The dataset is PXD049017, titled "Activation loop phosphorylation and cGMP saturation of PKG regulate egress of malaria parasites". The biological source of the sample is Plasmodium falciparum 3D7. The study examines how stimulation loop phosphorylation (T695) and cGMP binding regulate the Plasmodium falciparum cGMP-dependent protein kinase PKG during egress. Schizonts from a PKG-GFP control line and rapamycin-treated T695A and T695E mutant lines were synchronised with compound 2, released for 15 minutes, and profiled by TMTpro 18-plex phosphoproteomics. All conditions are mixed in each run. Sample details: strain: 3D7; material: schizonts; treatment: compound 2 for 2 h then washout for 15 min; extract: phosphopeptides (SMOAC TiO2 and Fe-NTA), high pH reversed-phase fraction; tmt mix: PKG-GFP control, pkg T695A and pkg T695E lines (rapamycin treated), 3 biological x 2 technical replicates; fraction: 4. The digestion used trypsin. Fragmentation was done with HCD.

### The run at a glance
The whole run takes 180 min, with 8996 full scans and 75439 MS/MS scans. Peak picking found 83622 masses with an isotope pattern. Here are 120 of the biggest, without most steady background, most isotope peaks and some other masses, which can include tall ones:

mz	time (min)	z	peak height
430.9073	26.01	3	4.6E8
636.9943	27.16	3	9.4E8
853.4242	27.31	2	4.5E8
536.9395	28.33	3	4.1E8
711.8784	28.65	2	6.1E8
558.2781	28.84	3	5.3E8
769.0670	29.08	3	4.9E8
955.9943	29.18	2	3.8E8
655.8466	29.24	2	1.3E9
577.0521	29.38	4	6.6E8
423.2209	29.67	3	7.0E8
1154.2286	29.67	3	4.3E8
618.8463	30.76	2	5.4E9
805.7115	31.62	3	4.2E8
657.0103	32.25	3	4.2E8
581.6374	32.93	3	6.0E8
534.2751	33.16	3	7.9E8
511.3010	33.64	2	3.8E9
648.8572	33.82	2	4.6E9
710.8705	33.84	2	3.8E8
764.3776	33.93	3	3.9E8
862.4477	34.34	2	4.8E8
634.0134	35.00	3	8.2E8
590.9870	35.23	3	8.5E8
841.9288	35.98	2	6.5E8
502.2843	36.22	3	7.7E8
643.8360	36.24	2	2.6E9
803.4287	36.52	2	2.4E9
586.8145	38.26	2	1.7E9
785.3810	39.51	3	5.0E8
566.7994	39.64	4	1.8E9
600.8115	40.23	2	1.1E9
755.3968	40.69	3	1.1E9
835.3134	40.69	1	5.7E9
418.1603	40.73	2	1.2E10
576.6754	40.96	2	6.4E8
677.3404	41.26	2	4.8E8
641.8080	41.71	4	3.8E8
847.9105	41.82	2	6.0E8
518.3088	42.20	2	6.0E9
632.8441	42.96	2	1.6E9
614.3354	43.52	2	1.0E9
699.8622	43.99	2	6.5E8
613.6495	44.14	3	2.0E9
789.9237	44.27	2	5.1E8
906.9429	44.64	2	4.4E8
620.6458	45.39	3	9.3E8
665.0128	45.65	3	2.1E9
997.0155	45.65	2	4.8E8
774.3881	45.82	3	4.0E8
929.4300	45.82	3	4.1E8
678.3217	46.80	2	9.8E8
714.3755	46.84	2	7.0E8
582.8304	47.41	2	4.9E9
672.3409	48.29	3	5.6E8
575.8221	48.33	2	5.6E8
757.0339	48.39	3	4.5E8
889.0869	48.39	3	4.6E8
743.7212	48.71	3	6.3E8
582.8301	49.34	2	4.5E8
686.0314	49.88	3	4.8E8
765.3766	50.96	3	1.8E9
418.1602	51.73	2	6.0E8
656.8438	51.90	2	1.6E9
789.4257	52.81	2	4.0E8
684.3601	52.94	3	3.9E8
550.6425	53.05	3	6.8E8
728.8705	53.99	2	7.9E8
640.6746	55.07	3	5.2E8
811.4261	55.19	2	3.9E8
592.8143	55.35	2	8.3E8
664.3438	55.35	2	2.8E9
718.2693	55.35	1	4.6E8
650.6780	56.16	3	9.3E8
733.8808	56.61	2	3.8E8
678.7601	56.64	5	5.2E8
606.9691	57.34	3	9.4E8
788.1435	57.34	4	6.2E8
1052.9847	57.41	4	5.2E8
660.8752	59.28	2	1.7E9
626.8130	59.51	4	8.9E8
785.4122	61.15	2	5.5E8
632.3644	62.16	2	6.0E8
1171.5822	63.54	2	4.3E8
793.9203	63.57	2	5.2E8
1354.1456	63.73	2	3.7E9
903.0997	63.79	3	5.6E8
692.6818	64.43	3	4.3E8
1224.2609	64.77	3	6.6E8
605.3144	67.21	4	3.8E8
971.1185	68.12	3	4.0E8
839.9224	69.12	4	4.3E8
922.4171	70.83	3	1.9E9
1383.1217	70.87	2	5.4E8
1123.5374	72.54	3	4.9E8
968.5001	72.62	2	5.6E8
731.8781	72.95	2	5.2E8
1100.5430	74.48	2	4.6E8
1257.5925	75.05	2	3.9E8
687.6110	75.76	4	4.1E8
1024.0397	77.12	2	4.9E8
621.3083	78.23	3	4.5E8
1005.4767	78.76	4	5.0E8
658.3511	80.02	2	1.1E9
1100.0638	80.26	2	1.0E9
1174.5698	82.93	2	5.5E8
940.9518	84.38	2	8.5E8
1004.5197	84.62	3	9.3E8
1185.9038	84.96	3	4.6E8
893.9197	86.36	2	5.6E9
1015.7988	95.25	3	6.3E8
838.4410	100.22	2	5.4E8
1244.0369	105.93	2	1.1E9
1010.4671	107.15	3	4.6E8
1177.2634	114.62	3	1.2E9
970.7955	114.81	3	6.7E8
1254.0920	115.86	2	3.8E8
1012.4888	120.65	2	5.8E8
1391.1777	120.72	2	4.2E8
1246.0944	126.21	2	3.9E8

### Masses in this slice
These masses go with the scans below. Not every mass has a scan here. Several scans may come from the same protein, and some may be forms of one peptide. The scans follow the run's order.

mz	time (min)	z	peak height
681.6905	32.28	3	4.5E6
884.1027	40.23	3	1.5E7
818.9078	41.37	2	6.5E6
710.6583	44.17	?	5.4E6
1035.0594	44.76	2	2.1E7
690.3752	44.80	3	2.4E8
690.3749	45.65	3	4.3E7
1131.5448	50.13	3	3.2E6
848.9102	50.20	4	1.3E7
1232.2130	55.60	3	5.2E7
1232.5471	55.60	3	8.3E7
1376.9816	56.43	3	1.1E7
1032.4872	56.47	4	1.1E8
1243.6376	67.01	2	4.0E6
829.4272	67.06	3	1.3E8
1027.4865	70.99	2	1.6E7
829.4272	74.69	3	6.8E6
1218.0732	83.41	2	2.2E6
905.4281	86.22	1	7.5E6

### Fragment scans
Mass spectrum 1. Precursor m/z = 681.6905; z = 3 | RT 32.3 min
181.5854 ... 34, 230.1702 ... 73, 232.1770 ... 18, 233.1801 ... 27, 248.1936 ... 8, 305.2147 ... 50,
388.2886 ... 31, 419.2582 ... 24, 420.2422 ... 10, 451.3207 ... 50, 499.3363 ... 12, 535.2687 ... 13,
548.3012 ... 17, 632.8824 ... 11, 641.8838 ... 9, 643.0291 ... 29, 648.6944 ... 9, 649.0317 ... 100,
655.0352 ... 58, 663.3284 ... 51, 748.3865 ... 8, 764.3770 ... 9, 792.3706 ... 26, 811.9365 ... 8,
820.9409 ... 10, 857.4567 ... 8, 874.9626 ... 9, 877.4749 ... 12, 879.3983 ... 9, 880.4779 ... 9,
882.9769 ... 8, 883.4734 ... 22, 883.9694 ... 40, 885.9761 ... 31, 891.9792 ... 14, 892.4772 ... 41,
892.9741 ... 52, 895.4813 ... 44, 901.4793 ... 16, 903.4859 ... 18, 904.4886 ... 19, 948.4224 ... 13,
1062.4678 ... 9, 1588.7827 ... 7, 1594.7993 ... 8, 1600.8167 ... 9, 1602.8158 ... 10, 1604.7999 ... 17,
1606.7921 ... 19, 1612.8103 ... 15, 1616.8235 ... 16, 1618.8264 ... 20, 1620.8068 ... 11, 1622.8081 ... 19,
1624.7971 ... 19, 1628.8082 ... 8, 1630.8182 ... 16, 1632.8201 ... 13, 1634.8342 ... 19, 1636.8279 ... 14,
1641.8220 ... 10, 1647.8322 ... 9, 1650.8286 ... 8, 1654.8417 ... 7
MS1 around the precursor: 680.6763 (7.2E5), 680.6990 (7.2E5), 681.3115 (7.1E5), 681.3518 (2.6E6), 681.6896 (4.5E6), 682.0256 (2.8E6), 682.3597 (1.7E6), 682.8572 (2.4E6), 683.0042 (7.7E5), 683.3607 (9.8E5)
Ions assigned: 451.3207 [y1], 499.3363 [y3^2], 748.3865 [y7^2], 1624.7971 [y8], 419.2582 [b1], 548.3012 [b2], 663.3284 [b3], 792.3706 [b4], 879.3983 [b5], 641.8838 [y6-H3PO4^2], 1606.7921 [y8-H2O], 948.4224 [b6-H3PO4], 1062.4678 [b7-H3PO4], 764.3770 [a4], 649.0317 [parent-H3PO4^3], 305.2147 [whole tag]
Proposed peptide: [TMTpro]-NEDESS[Phospho]NK[TMTpro]K[TMTpro] [fairly high, 90%]; alternatively [TMTpro]-NEDES[Phospho]SNK[TMTpro]K[TMTpro] [very low, 10%]

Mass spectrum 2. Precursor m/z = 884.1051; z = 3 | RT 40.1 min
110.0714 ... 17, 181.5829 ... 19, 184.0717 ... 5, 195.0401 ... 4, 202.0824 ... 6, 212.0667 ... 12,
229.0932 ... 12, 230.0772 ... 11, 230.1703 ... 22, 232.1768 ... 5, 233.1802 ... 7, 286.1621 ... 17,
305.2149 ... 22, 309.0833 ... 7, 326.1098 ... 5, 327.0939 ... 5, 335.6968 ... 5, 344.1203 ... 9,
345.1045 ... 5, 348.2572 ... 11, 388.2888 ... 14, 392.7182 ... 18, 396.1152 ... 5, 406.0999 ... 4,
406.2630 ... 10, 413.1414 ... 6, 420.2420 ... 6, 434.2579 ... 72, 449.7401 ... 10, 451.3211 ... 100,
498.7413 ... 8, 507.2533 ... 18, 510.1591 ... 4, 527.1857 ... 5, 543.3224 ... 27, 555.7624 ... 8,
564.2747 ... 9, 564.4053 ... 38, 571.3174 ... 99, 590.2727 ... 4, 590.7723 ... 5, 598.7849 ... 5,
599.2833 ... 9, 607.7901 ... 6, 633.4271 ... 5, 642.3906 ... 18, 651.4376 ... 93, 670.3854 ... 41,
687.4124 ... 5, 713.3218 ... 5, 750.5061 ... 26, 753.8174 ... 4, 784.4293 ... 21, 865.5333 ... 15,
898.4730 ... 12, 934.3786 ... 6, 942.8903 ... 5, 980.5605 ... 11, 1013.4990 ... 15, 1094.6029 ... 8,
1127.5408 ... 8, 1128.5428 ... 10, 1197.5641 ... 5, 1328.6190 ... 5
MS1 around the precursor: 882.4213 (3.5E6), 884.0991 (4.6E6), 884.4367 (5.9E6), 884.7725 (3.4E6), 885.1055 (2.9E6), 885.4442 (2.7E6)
Ions assigned: 451.3211 [y1], 564.4053 [y2], 651.4376 [y3], 750.5061 [y4], 865.5333 [y5], 980.5605 [y6], 1094.6029 [y7], 434.2579 [b1], 571.3174 [b2], 286.1621 [b2^2], 670.3854 [b3], 335.6968 [b3^2], 784.4293 [b4], 392.7182 [b4^2], 898.4730 [b5], 449.7401 [b5^2], 1013.4990 [b6], 507.2533 [b6^2], 1127.5408 [b7], 564.2747 [b7^2], 607.7901 [b8^2], 1328.6190 [b9], 633.4271 [y3-H2O], 498.7413 [b6-NH3^2], 555.7624 [b7-NH3^2], 598.7849 [b8-H2O^2], 599.2833 [b8-NH3^2], 713.3218 [b10-NH3^2], 406.2630 [a1], 543.3224 [a2], 642.3906 [a3], 184.0717 [int. NS-H2O], 202.0824 [int. NS], 229.0932 [int. NN], 230.0772 [int. ND], 344.1203 [int. NND], 345.1045 [int. NDD], 110.0714 [imm(H)], 305.2149 [whole tag], 1128.5428 [b7+i]
Proposed peptide: [TMTpro]-EHVNNDNSNNNNDDVSLK[TMTpro] [high, 99%]

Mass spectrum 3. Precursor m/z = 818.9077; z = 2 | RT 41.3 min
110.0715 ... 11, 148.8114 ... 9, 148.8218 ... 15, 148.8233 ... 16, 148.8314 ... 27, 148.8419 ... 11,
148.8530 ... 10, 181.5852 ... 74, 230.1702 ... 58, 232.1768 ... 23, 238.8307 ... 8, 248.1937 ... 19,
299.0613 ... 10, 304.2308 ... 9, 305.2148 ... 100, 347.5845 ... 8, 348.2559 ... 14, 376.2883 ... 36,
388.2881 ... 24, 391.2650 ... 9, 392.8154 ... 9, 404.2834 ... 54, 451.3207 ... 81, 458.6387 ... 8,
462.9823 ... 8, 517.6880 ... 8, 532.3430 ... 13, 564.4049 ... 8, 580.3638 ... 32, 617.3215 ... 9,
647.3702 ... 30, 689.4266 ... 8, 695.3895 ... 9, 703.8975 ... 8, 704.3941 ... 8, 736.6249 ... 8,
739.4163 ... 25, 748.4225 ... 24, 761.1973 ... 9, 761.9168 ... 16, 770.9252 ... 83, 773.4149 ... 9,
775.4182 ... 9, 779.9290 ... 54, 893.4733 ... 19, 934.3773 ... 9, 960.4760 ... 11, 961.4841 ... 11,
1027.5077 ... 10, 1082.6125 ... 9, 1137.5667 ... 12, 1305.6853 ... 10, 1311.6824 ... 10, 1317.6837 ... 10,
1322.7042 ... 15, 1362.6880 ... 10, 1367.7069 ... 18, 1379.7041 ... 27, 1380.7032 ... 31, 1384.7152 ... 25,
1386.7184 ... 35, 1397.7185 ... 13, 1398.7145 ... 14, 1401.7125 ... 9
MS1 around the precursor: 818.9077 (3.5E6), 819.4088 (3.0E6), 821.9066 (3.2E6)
Ions assigned: 451.3207 [y1], 580.3638 [y2], 695.3895 [y3], 404.2834 [b1], 532.3430 [b2], 647.3702 [b3], 704.3941 [b4], 748.4225 [y4-H2O], 773.4149 [b5-H3PO4], 376.2883 [a1], 305.2148 [whole tag]
Proposed peptide: [TMTpro]-VQDGS[Phospho]ADEK[TMTpro] [high, 99%]

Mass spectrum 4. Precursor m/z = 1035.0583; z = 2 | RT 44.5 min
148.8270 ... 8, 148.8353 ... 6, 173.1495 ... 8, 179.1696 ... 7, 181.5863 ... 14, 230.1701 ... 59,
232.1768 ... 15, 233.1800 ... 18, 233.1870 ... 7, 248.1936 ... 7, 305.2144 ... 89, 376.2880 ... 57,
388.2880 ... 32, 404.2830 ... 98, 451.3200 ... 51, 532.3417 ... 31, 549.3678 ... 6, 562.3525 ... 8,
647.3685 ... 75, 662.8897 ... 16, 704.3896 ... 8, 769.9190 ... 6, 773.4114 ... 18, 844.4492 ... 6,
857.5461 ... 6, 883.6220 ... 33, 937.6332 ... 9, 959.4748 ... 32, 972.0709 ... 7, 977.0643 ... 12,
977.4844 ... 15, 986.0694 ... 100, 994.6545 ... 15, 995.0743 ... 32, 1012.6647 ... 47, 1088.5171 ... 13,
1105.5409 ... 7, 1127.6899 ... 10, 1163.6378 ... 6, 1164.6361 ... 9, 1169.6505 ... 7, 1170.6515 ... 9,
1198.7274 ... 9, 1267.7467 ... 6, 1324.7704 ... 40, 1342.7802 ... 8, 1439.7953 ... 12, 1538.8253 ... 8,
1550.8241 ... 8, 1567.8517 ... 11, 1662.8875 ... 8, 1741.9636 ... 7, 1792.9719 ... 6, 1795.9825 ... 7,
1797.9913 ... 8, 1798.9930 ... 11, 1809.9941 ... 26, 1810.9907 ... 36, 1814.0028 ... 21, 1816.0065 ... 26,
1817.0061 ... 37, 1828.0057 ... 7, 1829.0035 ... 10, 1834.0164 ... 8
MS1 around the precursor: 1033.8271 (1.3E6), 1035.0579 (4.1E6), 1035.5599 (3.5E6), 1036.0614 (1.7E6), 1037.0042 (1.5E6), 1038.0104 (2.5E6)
Against scan 3, the neutral mass is about 432.30 Da heavier. The peaks in common include that scan's b1, b2, b3, b4 and y1. Moved by the same mass: scan 3's y2 to 1012.6647 (y3 here), y3 to 1127.6899 (y4 here).
Ions assigned: 451.3200 [y1], 883.6220 [y2], 1012.6647 [y3], 1127.6899 [y4], 1198.7274 [y5], 404.2830 [b1], 532.3417 [b2], 647.3685 [b3], 704.3896 [b4], 994.6545 [y3-H2O], 1267.7467 [y6-H3PO4], 1324.7704 [y7-H3PO4], 662.8897 [y7-H3PO4^2], 1439.7953 [y8-H3PO4], 1567.8517 [y9-H3PO4], 773.4114 [b5-H3PO4], 844.4492 [b6-H3PO4], 959.4748 [b7-H3PO4], 1088.5171 [b8-H3PO4], 376.2880 [a1], 986.0694 [parent-H3PO4^2], 562.3525 [int. EK[TMTpro]], 305.2144 [whole tag]
Proposed peptide: [TMTpro]-VQDGS[Phospho]ADEK[TMTpro]K[TMTpro] [high, 99%]

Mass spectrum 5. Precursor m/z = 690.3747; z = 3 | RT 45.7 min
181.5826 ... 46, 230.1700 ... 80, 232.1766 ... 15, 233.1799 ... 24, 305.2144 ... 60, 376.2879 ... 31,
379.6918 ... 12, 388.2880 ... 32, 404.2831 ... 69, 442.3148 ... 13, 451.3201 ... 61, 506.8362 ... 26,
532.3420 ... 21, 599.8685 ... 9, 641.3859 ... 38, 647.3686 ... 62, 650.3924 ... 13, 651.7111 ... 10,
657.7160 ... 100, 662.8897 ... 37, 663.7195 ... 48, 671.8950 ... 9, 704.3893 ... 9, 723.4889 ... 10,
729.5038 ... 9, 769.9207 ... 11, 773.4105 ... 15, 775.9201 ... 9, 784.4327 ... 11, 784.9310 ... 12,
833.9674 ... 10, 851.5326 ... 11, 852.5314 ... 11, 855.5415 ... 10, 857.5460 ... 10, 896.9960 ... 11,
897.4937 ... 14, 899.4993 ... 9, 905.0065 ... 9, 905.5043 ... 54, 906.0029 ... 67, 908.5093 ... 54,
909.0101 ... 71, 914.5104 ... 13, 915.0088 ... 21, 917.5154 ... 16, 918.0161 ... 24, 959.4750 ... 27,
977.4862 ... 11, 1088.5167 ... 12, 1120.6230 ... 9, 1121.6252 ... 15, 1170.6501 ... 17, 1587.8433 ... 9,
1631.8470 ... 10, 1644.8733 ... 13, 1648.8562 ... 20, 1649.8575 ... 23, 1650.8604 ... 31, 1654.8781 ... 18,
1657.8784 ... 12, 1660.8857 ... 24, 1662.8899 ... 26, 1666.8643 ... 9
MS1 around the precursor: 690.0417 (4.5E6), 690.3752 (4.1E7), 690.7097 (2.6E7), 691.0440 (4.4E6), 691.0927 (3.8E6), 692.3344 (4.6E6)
Same neutral mass as scan 4, at another charge. Shared peaks include scan 4's b1, b2, b3, b4 and y1.
Ions assigned: 451.3201 [y1], 442.3148 [y2^2], 506.8362 [y3^2], 599.8685 [y5^2], 404.2831 [b1], 532.3420 [b2], 647.3686 [b3], 704.3893 [b4], 662.8897 [y7-H3PO4^2], 784.4327 [y9-H3PO4^2], 773.4105 [b5-H3PO4], 959.4750 [b7-H3PO4], 1088.5167 [b8-H3PO4], 376.2879 [a1], 657.7160 [parent-H3PO4^3], 305.2144 [whole tag], 784.9310 [y9-H3PO4^2+i]
Proposed peptide: [TMTpro]-VQDGS[Phospho]ADEK[TMTpro]K[TMTpro] [high, 99%]

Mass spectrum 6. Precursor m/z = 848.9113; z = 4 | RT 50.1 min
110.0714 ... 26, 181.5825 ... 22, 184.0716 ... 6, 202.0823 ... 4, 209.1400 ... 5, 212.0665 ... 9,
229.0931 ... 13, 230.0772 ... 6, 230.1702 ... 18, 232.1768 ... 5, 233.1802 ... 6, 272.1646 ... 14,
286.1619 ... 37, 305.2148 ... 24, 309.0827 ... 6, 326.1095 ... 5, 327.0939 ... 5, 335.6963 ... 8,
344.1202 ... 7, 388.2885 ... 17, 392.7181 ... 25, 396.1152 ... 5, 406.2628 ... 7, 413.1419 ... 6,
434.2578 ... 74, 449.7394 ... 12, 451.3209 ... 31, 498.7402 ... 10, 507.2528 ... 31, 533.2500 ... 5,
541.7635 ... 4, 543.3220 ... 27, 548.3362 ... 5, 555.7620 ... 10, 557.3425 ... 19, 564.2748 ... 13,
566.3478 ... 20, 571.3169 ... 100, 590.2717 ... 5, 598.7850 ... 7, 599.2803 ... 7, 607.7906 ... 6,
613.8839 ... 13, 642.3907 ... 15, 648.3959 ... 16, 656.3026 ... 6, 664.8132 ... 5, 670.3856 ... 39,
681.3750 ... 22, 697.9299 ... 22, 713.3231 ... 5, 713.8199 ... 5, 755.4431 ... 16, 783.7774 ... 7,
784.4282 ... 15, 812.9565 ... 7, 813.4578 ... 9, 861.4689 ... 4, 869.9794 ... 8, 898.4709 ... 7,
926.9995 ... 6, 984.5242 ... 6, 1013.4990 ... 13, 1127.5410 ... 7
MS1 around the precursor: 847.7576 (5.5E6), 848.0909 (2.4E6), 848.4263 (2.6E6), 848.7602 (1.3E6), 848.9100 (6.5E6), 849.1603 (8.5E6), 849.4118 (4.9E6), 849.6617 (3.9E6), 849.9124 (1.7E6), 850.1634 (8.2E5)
Relative to scan 2, this peptide measures about 742.32 Da heavier. Shared peaks include that scan's b5, b5^2, b6, b6^2, b7, b7^2, b8^2 and y1.
Ions assigned: 451.3209 [y1], 566.3478 [y2], 681.3750 [y3], 557.3425 [y4^2], 613.8839 [y5^2], 434.2578 [b1], 571.3169 [b2], 286.1619 [b2^2], 670.3856 [b3], 335.6963 [b3^2], 784.4282 [b4], 392.7181 [b4^2], 898.4709 [b5], 449.7394 [b5^2], 1013.4990 [b6], 507.2528 [b6^2], 1127.5410 [b7], 564.2748 [b7^2], 607.7906 [b8^2], 664.8132 [b9^2], 548.3362 [y2-H2O], 648.3959 [y6-H3PO4^2], 697.9299 [y7-H3PO4^2], 755.4431 [y8-H3PO4^2], 812.9565 [y9-H3PO4^2], 869.9794 [y10-H3PO4^2], 926.9995 [y11-H3PO4^2], 498.7402 [b6-NH3^2], 555.7620 [b7-NH3^2], 598.7850 [b8-H2O^2], 599.2803 [b8-NH3^2], 656.3026 [b9-NH3^2], 713.3231 [b10-NH3^2], 406.2628 [a1], 543.3220 [a2], 642.3907 [a3], 184.0716 [int. NS-H2O], 202.0823 [int. NS], 229.0931 [int. NN], 230.0772 [int. ND], 344.1202 [int. NND], 110.0714 [imm(H)], 305.2148 [whole tag], 713.8199 [b10-NH3^2+i], 813.4578 [y9-H3PO4^2+i]
Proposed peptide: [TMTpro]-EHVNNDNSNNNNDDVS[Phospho]LK[TMTpro]DDK[TMTpro] [high, 99%]

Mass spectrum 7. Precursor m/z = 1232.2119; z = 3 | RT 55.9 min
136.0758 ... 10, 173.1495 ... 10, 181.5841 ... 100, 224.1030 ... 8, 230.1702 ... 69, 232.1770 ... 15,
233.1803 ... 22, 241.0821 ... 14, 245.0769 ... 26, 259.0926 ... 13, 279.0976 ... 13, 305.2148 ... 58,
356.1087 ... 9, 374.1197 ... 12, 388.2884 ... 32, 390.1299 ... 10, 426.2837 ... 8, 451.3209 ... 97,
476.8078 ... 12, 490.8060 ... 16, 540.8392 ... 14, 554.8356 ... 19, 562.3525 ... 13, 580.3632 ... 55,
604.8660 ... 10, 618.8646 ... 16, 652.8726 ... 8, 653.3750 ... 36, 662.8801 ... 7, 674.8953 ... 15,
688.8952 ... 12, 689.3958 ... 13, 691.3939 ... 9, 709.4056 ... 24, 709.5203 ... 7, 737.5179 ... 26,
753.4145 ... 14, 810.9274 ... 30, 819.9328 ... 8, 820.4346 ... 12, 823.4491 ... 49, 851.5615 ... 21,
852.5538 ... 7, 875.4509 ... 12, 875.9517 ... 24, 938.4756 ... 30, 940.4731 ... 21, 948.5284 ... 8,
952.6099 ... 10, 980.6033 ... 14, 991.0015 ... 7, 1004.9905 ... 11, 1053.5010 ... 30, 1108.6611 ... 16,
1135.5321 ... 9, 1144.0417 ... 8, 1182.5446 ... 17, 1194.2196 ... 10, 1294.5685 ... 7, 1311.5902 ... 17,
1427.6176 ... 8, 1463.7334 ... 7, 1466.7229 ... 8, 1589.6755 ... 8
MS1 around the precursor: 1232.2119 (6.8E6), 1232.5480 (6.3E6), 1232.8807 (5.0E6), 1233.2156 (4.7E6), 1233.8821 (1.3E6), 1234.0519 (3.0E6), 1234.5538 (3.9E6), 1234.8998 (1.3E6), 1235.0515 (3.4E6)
Ions assigned: 451.3209 [y1], 580.3632 [y2], 709.4056 [y3], 823.4491 [y4], 938.4756 [y5], 1053.5010 [y6], 1182.5446 [y7], 1311.5902 [y8], 1589.6755 [y10], 737.5179 [b1], 851.5615 [b2], 426.2837 [b2^2], 980.6033 [b3], 490.8060 [b3^2], 1108.6611 [b4], 554.8356 [b4^2], 618.8646 [b5^2], 562.3525 [y2-H2O], 691.3939 [y3-H2O], 1294.5685 [y8-NH3], 653.3750 [b6-H3PO4^2], 688.8952 [b7-H3PO4^2], 753.4145 [b8-H3PO4^2], 810.9274 [b9-H3PO4^2], 875.4509 [b10-H3PO4^2], 709.5203 [a1], 952.6099 [a3], 241.0821 [int. EE-H2O], 245.0769 [int. ED], 259.0926 [int. EE], 279.0976 [int. YD], 356.1087 [int. EDE-H2O], 374.1197 [int. EDE], 136.0758 [imm(Y)], 305.2148 [whole tag], 689.3958 [b7-H3PO4^2+i], 875.9517 [b10-H3PO4^2+i]
Proposed peptide: [TMTpro]-K[TMTpro]NEQQS[Phospho]AEDEEEYDEEDDNEEK[TMTpro] [high, 99%]

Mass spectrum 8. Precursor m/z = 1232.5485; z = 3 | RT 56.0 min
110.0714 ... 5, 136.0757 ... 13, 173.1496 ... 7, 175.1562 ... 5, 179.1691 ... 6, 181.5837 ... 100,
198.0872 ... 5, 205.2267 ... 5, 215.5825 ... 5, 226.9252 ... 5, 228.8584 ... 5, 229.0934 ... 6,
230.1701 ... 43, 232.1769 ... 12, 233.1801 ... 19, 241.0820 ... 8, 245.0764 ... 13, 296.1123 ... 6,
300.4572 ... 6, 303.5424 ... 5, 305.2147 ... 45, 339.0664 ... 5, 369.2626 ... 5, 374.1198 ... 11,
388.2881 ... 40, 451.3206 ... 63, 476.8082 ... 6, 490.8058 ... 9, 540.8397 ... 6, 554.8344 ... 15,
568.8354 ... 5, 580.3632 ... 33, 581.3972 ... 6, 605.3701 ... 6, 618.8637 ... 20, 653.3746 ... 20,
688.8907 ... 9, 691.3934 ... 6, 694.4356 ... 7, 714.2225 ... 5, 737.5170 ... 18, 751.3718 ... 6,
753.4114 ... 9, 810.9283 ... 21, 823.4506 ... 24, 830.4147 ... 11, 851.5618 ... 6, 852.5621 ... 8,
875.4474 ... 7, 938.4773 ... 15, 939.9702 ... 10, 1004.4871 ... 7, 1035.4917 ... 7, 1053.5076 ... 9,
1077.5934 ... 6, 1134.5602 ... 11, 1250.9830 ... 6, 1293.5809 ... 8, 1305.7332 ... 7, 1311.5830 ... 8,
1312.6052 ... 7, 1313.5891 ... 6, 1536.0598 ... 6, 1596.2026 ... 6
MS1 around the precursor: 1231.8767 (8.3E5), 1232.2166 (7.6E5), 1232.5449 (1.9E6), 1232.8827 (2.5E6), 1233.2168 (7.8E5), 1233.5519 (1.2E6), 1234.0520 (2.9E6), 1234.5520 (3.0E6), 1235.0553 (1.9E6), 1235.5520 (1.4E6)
Ions assigned: 451.3206 [y1], 580.3632 [y2], 823.4506 [y4], 938.4773 [y5], 1053.5076 [y6], 1311.5830 [y8], 737.5170 [b1], 369.2626 [b1^2], 851.5618 [b2], 490.8058 [b3^2], 554.8344 [b4^2], 618.8637 [b5^2], 691.3934 [y3-H2O], 1035.4917 [y6-H2O], 1293.5809 [y8-H2O], 1305.7332 [b6-H3PO4], 653.3746 [b6-H3PO4^2], 688.8907 [b7-H3PO4^2], 753.4114 [b8-H3PO4^2], 810.9283 [b9-H3PO4^2], 875.4474 [b10-H3PO4^2], 939.9702 [b11-H3PO4^2], 1004.4871 [b12-H3PO4^2], 245.0764 [int. ED], 374.1198 [int. EDE], 136.0757 [imm(Y)], 305.2147 [whole tag], 852.5621 [b2+i]
Proposed peptide: [TMTpro]-K[TMTpro]NEQQS[Phospho]AEDEEEYDEEDDNEEK[TMTpro] selected as M+1 [high, 99%]

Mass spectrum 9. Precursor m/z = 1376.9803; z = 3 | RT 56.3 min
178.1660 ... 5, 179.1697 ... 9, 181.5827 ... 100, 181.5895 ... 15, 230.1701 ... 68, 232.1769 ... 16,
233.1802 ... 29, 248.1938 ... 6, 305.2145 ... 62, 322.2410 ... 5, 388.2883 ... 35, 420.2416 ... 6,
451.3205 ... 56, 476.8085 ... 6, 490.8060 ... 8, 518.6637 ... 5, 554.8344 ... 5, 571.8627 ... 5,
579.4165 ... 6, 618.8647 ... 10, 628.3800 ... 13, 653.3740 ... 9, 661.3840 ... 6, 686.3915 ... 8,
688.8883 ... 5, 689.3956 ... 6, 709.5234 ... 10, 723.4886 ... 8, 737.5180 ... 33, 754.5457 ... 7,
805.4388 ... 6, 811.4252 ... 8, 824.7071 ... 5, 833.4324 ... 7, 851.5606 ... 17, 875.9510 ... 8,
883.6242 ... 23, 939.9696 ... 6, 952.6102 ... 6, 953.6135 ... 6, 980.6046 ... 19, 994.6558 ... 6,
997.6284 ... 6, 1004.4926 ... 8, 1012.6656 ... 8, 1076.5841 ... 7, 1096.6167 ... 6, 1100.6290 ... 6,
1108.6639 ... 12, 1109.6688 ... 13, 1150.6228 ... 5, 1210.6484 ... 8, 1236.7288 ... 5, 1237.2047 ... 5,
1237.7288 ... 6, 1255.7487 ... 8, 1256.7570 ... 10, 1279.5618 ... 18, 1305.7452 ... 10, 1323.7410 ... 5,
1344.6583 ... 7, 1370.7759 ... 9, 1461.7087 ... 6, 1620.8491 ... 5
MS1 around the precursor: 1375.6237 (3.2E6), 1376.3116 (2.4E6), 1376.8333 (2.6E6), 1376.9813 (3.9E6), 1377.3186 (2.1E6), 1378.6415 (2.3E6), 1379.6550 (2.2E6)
Ions assigned: 451.3205 [y1], 883.6242 [y2], 1012.6656 [y3], 1255.7487 [y5], 628.3800 [y5^2], 1370.7759 [y6], 737.5180 [b1], 851.5606 [b2], 980.6046 [b3], 490.8060 [b3^2], 1108.6639 [b4], 554.8344 [b4^2], 1236.7288 [b5], 618.8647 [b5^2], 994.6558 [y3-H2O], 1305.7452 [b6-H3PO4], 653.3740 [b6-H3PO4^2], 688.8883 [b7-H3PO4^2], 1620.8491 [b9-H3PO4], 939.9696 [b11-H3PO4^2], 1004.4926 [b12-H3PO4^2], 709.5234 [a1], 952.6102 [a3], 805.4388 [int. NEEK[TMTpro]], 305.2145 [whole tag], 689.3956 [b7-H3PO4^2+i], 953.6135 [a3+i], 1109.6688 [b4+i], 1237.7288 [b5+i], 1256.7570 [y5+i]
Proposed peptide: [TMTpro]-K[TMTpro]NEQQS[Phospho]AEDEEEYDEEDDNEEK[TMTpro]K[TMTpro] selected as M+2 [high, 99%]

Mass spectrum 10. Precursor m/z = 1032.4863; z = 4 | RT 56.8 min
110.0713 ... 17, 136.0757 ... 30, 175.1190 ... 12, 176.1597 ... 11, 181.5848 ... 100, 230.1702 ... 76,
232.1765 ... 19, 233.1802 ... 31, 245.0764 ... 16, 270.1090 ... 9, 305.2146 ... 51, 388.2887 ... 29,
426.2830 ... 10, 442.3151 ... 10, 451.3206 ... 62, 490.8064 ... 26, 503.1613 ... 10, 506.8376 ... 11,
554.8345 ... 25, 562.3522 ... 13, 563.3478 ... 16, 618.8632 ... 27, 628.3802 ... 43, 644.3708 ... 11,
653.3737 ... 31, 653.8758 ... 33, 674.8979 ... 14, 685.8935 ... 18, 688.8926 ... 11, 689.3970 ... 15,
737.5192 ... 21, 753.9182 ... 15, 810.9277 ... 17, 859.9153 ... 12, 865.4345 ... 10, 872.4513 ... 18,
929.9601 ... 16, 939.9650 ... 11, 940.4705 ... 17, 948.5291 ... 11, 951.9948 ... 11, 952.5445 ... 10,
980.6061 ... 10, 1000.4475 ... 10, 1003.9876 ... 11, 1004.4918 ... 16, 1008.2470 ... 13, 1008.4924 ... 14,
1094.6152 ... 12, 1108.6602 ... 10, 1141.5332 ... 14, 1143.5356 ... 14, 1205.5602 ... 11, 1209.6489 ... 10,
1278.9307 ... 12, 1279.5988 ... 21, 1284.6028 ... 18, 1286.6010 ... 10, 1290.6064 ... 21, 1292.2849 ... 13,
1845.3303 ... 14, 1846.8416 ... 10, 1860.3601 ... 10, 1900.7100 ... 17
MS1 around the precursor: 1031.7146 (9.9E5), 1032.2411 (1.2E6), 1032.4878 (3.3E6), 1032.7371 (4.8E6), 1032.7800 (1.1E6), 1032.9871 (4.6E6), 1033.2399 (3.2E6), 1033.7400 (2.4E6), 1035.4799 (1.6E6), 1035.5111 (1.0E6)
Relative to scan 7, this peptide measures about 432.30 Da heavier. Recurring here: that scan's b1, b2^2, b3, b3^2, b4, b4^2, b5^2 and y1.
Ions assigned: 451.3206 [y1], 442.3151 [y2^2], 506.8376 [y3^2], 628.3802 [y5^2], 685.8935 [y6^2], 872.4513 [y9^2], 929.9601 [y10^2], 737.5192 [b1], 426.2830 [b2^2], 980.6061 [b3], 490.8064 [b3^2], 1108.6602 [b4], 554.8345 [b4^2], 618.8632 [b5^2], 859.9153 [b9^2], 562.3522 [y4-H2O^2], 653.3737 [b6-H3PO4^2], 688.8926 [b7-H3PO4^2], 810.9277 [b9-H3PO4^2], 939.9650 [b11-H3PO4^2], 1004.4918 [b12-H3PO4^2], 1143.5356 [b14-H3PO4^2], 503.1613 [int. EDEE], 136.0757 [imm(Y)], 305.2146 [whole tag], 653.8758 [b6-H3PO4^2+i], 689.3970 [b7-H3PO4^2+i], 940.4705 [b11-H3PO4^2+i]
Proposed peptide: [TMTpro]-K[TMTpro]NEQQS[Phospho]AEDEEEYDEEDDNEEK[TMTpro]K[TMTpro] [high, 99%]

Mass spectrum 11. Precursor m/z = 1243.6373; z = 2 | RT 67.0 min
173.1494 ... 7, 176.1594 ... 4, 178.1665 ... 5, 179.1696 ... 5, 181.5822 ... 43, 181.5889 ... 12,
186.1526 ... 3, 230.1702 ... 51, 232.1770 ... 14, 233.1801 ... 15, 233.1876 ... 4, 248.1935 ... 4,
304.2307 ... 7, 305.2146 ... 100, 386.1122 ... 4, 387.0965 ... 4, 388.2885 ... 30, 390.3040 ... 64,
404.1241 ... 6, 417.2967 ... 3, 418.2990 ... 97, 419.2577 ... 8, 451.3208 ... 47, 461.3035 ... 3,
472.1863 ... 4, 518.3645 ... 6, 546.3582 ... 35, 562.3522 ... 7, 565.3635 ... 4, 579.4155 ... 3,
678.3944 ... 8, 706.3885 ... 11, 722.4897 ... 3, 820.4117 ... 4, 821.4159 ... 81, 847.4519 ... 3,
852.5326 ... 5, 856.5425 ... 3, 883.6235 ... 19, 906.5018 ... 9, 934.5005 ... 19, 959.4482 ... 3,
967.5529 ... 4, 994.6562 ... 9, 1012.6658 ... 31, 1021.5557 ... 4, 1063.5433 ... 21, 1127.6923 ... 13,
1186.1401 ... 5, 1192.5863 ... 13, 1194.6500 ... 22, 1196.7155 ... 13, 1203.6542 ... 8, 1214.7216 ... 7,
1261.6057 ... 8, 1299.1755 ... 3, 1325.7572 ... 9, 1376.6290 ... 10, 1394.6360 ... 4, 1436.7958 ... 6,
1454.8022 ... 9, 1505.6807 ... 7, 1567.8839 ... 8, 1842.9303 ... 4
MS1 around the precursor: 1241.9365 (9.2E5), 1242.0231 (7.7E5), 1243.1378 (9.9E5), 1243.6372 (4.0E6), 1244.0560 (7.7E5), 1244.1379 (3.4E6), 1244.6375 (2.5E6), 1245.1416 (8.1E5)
Ions assigned: 451.3208 [y1], 883.6235 [y2], 1012.6658 [y3], 1127.6923 [y4], 418.2990 [b1], 546.3582 [b2], 706.3885 [b3], 821.4159 [b4], 934.5005 [b5], 1063.5433 [b6], 1192.5863 [b7], 994.6562 [y3-H2O], 1196.7155 [y5-H3PO4], 1325.7572 [y6-H3PO4], 1454.8022 [y7-H3PO4], 1567.8839 [y8-H3PO4], 1842.9303 [y10-H3PO4], 1261.6057 [b8-H3PO4], 1376.6290 [b9-H3PO4], 1505.6807 [b10-H3PO4], 390.3040 [a1], 518.3645 [a2], 678.3944 [a3], 906.5018 [a5], 1194.6500 [parent-H3PO4^2], 404.1241 [int. QC[Carbamidomethyl]D], 562.3522 [int. EK[TMTpro]], 305.2146 [whole tag]
Proposed peptide: [TMTpro]-IQC[Carbamidomethyl]DIEES[Phospho]DEK[TMTpro]K[TMTpro] [high, 99%]

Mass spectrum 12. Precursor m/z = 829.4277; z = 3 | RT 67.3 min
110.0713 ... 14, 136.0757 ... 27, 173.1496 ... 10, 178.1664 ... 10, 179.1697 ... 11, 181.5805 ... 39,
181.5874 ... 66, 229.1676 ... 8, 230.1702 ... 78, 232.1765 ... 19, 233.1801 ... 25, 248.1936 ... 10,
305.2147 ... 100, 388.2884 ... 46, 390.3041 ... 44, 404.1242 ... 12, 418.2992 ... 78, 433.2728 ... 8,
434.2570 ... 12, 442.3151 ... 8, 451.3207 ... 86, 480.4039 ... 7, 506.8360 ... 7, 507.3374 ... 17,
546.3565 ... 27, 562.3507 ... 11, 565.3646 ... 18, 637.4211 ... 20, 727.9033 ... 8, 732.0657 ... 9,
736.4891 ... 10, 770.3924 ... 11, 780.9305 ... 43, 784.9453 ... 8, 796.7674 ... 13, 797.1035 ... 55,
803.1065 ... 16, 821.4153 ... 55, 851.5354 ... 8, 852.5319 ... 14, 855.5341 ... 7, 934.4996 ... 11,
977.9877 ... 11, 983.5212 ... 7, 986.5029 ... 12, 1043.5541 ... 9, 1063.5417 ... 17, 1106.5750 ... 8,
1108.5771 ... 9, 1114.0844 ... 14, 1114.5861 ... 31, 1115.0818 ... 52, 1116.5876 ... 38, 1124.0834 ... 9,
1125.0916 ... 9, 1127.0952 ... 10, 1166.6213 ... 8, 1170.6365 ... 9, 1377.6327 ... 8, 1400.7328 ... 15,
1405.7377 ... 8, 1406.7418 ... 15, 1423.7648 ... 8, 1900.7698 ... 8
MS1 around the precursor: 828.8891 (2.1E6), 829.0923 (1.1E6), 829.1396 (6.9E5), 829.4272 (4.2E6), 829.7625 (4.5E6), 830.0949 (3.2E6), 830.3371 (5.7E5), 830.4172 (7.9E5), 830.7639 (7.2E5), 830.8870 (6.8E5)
The same neutral mass as scan 11, in a different charge state and at about the same time. The peaks in common include that scan's b1, b2, b4, b5, b6 and y1.
Ions assigned: 451.3207 [y1], 442.3151 [y2^2], 506.8360 [y3^2], 418.2992 [b1], 546.3565 [b2], 821.4153 [b4], 934.4996 [b5], 1063.5417 [b6], 727.9033 [y7-H3PO4^2], 390.3041 [a1], 796.7674 [parent-H3PO4^3], 404.1242 [int. QC[Carbamidomethyl]D], 305.2147 [whole tag]
Proposed peptide: [TMTpro]-IQC[Carbamidomethyl]DIEES[Phospho]DEK[TMTpro]K[TMTpro] [high, 99%]

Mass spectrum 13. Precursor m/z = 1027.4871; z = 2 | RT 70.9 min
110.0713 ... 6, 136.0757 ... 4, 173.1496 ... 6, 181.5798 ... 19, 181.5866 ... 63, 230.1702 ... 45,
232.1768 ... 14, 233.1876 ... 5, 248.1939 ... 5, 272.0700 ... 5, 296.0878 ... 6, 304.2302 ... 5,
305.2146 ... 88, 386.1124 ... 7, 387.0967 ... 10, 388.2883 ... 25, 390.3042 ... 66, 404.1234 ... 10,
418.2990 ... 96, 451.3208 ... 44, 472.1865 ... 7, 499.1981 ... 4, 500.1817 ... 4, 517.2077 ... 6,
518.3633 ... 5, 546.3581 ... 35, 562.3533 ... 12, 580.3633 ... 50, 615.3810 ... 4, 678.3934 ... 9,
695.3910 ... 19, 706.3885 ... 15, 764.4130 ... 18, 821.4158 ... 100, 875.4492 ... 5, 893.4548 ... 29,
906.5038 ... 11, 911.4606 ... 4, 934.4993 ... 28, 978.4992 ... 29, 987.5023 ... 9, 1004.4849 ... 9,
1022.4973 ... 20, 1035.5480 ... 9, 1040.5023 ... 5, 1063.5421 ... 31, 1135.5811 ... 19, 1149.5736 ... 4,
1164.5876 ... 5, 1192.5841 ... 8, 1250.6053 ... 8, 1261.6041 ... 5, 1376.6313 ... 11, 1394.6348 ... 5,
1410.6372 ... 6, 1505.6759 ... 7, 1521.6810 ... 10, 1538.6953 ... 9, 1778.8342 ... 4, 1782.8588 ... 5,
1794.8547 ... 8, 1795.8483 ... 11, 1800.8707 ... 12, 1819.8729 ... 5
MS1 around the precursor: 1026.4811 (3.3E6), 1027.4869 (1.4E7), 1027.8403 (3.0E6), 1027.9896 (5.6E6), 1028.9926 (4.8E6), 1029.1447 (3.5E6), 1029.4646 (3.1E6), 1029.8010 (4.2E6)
Relative to scan 11, the neutral mass is about 432.30 Da lighter. Shared peaks include scan 11's b1, b2, b3, b4, b5, b6, b7 and y1. Moved by the same mass: that scan's y3 to 580.3633 (y2 here), y4 to 695.3910 (y3 here).
Ions assigned: 451.3208 [y1], 580.3633 [y2], 695.3910 [y3], 418.2990 [b1], 546.3581 [b2], 706.3885 [b3], 821.4158 [b4], 934.4993 [b5], 1063.5421 [b6], 1192.5841 [b7], 562.3533 [y2-H2O], 764.4130 [y4-H3PO4], 893.4548 [y5-H3PO4], 1022.4973 [y6-H3PO4], 1135.5811 [y7-H3PO4], 1250.6053 [y8-H3PO4], 1410.6372 [y9-H3PO4], 1538.6953 [y10-H3PO4], 1261.6041 [b8-H3PO4], 1376.6313 [b9-H3PO4], 1505.6759 [b10-H3PO4], 390.3042 [a1], 518.3633 [a2], 678.3934 [a3], 906.5038 [a5], 1035.5480 [a6], 1164.5876 [a7], 978.4992 [parent-H3PO4^2], 404.1234 [int. QC[Carbamidomethyl]D], 517.2077 [int. QC[Carbamidomethyl]DI], 305.2146 [whole tag]
Proposed peptide: [TMTpro]-IQC[Carbamidomethyl]DIEES[Phospho]DEK[TMTpro] [high, 99%]

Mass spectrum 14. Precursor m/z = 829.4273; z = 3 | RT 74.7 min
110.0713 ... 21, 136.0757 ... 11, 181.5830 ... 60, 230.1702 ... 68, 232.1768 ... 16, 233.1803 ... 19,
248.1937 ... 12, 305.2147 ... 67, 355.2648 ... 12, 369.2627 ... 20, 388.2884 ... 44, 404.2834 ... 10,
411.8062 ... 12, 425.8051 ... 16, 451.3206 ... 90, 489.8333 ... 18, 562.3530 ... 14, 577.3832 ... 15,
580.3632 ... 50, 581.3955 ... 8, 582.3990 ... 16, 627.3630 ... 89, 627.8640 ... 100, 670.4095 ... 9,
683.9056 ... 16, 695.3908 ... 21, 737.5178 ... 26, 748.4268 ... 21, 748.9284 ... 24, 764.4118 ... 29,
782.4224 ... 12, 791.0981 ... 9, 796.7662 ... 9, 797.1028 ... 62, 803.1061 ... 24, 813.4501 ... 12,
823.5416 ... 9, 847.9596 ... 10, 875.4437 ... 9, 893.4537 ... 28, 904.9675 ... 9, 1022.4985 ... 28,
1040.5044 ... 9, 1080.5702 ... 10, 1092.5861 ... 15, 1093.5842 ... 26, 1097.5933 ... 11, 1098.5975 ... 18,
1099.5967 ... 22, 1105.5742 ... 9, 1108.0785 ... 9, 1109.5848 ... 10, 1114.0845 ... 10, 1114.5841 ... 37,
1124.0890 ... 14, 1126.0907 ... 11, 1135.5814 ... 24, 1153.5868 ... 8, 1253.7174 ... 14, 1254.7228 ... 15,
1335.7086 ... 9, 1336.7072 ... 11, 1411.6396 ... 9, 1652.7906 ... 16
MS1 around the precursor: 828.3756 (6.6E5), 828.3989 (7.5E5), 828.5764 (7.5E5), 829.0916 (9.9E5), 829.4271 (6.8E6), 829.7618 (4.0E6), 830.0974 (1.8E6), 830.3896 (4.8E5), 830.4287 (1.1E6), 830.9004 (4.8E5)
Relative to scan 13, this peptide measures about 432.30 Da heavier. Recurring here: scan 13's y1, y2 and y3. Shifted by that mass: scan 13's b4 to 1253.7174 (b5 here).
Ions assigned: 451.3206 [y1], 580.3632 [y2], 695.3908 [y3], 737.5178 [b1], 369.2627 [b1^2], 425.8051 [b2^2], 489.8333 [b3^2], 1253.7174 [b5], 627.3630 [b5^2], 683.9056 [b6^2], 748.4268 [b7^2], 562.3530 [y2-H2O], 764.4118 [y4-H3PO4], 893.4537 [y5-H3PO4], 1022.4985 [y6-H3PO4], 1135.5814 [y7-H3PO4], 904.9675 [b10-H3PO4^2], 796.7662 [parent-H3PO4^3], 305.2147 [whole tag], 627.8640 [b5^2+i], 748.9284 [b7^2+i], 1254.7228 [b5+i]
Proposed peptide: [TMTpro]-K[TMTpro]IQC[Carbamidomethyl]DIEES[Phospho]DEK[TMTpro] [high, 99%]

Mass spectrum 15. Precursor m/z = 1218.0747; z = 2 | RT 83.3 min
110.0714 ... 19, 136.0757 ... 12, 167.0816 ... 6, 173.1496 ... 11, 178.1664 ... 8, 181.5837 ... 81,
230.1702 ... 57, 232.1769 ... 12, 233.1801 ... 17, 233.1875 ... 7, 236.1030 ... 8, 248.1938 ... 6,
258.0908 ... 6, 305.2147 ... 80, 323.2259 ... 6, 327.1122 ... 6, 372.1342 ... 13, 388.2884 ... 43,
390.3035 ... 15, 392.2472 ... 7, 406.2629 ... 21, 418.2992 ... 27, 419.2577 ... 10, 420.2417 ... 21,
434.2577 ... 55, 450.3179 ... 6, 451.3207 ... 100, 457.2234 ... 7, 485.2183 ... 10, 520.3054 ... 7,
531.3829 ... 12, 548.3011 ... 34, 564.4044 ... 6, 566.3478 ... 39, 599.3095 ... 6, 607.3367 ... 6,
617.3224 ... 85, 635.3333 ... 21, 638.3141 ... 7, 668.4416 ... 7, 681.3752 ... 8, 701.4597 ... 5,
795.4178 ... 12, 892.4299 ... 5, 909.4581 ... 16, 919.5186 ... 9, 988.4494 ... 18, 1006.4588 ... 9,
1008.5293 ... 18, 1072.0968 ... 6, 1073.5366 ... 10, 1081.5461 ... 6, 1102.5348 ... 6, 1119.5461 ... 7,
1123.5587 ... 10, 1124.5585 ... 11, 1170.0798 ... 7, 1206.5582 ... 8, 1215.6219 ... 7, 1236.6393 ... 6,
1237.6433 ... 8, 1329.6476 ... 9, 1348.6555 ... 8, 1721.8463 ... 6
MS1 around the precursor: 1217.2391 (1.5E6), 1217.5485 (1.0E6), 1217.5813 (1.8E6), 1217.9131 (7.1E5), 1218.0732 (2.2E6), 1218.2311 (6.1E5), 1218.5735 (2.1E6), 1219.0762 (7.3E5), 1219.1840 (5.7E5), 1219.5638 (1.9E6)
Ions assigned: 451.3207 [y1], 566.3478 [y2], 681.3752 [y3], 795.4178 [y4], 909.4581 [y5], 1008.5293 [y6], 1123.5587 [y7], 1236.6393 [y8], 434.2577 [b1], 548.3011 [b2], 892.4299 [y5-NH3], 617.3224 [b3-H3PO4], 988.4494 [b6-H3PO4], 1329.6476 [b9-H3PO4], 406.2629 [a1], 520.3054 [a2], 372.1342 [int. PC[Carbamidomethyl]N], 485.2183 [int. PC[Carbamidomethyl]NI], 305.2147 [whole tag], 1124.5585 [y7+i], 1237.6433 [y8+i]
Proposed peptide: [TMTpro]-ENS[Phospho]PC[Carbamidomethyl]NIIDVNNDDK[TMTpro] [high, 99%]

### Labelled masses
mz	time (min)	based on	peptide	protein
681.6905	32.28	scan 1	[TMTpro]-NEDESS[Phospho]NK[TMTpro]K[TMTpro] (site uncertain)	Translation initiation factor SUI1, putative (Q8IAX2)
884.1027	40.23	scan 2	[TMTpro]-EHVNNDNSNNNNDDVSLK[TMTpro]	Translation initiation factor SUI1, putative (Q8IAX2)
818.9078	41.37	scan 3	[TMTpro]-VQDGS[Phospho]ADEK[TMTpro]	Uncharacterized protein (Q8IJE1)
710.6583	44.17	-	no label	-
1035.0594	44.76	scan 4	[TMTpro]-VQDGS[Phospho]ADEK[TMTpro]K[TMTpro]	Uncharacterized protein (Q8IJE1)
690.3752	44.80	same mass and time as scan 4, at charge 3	[TMTpro]-VQDGS[Phospho]ADEK[TMTpro]K[TMTpro]	Uncharacterized protein (Q8IJE1)
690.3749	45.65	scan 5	[TMTpro]-VQDGS[Phospho]ADEK[TMTpro]K[TMTpro]	Uncharacterized protein (Q8IJE1)
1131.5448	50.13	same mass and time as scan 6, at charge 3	[TMTpro]-EHVNNDNSNNNNDDVS[Phospho]LK[TMTpro]DDK[TMTpro]	Translation initiation factor SUI1, putative (Q8IAX2)
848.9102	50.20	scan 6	[TMTpro]-EHVNNDNSNNNNDDVS[Phospho]LK[TMTpro]DDK[TMTpro]	Translation initiation factor SUI1, putative (Q8IAX2)
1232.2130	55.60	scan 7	[TMTpro]-K[TMTpro]NEQQS[Phospho]AEDEEEYDEEDDNEEK[TMTpro]	Translation initiation factor SUI1, putative (Q8IAX2)
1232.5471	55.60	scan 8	[TMTpro]-K[TMTpro]NEQQS[Phospho]AEDEEEYDEEDDNEEK[TMTpro] selected as M+1	Translation initiation factor SUI1, putative (Q8IAX2)
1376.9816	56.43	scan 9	[TMTpro]-K[TMTpro]NEQQS[Phospho]AEDEEEYDEEDDNEEK[TMTpro]K[TMTpro] selected as M+2	Translation initiation factor SUI1, putative (Q8IAX2)
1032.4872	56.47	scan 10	[TMTpro]-K[TMTpro]NEQQS[Phospho]AEDEEEYDEEDDNEEK[TMTpro]K[TMTpro]	Translation initiation factor SUI1, putative (Q8IAX2)
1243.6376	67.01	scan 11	[TMTpro]-IQC[Carbamidomethyl]DIEES[Phospho]DEK[TMTpro]K[TMTpro]	Translation initiation factor SUI1, putative (Q8IAX2)
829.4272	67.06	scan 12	[TMTpro]-IQC[Carbamidomethyl]DIEES[Phospho]DEK[TMTpro]K[TMTpro]	Translation initiation factor SUI1, putative (Q8IAX2)
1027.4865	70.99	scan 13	[TMTpro]-IQC[Carbamidomethyl]DIEES[Phospho]DEK[TMTpro]	Translation initiation factor SUI1, putative (Q8IAX2)
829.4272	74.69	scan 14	[TMTpro]-K[TMTpro]IQC[Carbamidomethyl]DIEES[Phospho]DEK[TMTpro]	Translation initiation factor SUI1, putative (Q8IAX2)
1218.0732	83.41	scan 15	[TMTpro]-ENS[Phospho]PC[Carbamidomethyl]NIIDVNNDDK[TMTpro]	Uncharacterized protein (Q8IJE1)
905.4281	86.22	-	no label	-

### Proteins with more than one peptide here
- Scans 1, 2, 6, 7, 8, 9, 10, 11, 12, 13 and 14: 8 peptides of Translation initiation factor SUI1, putative (PF3D7_0813600, Q8IAX2). These scans cover residues 12-46, 81-89 and 97-117 of its 268 residues.
- Scans 3, 4, 5 and 15: 3 peptides of Uncharacterized protein (PF3D7_1026000, Q8IJE1). These scans cover residues 216-230 and 246-255 of its 363 residues.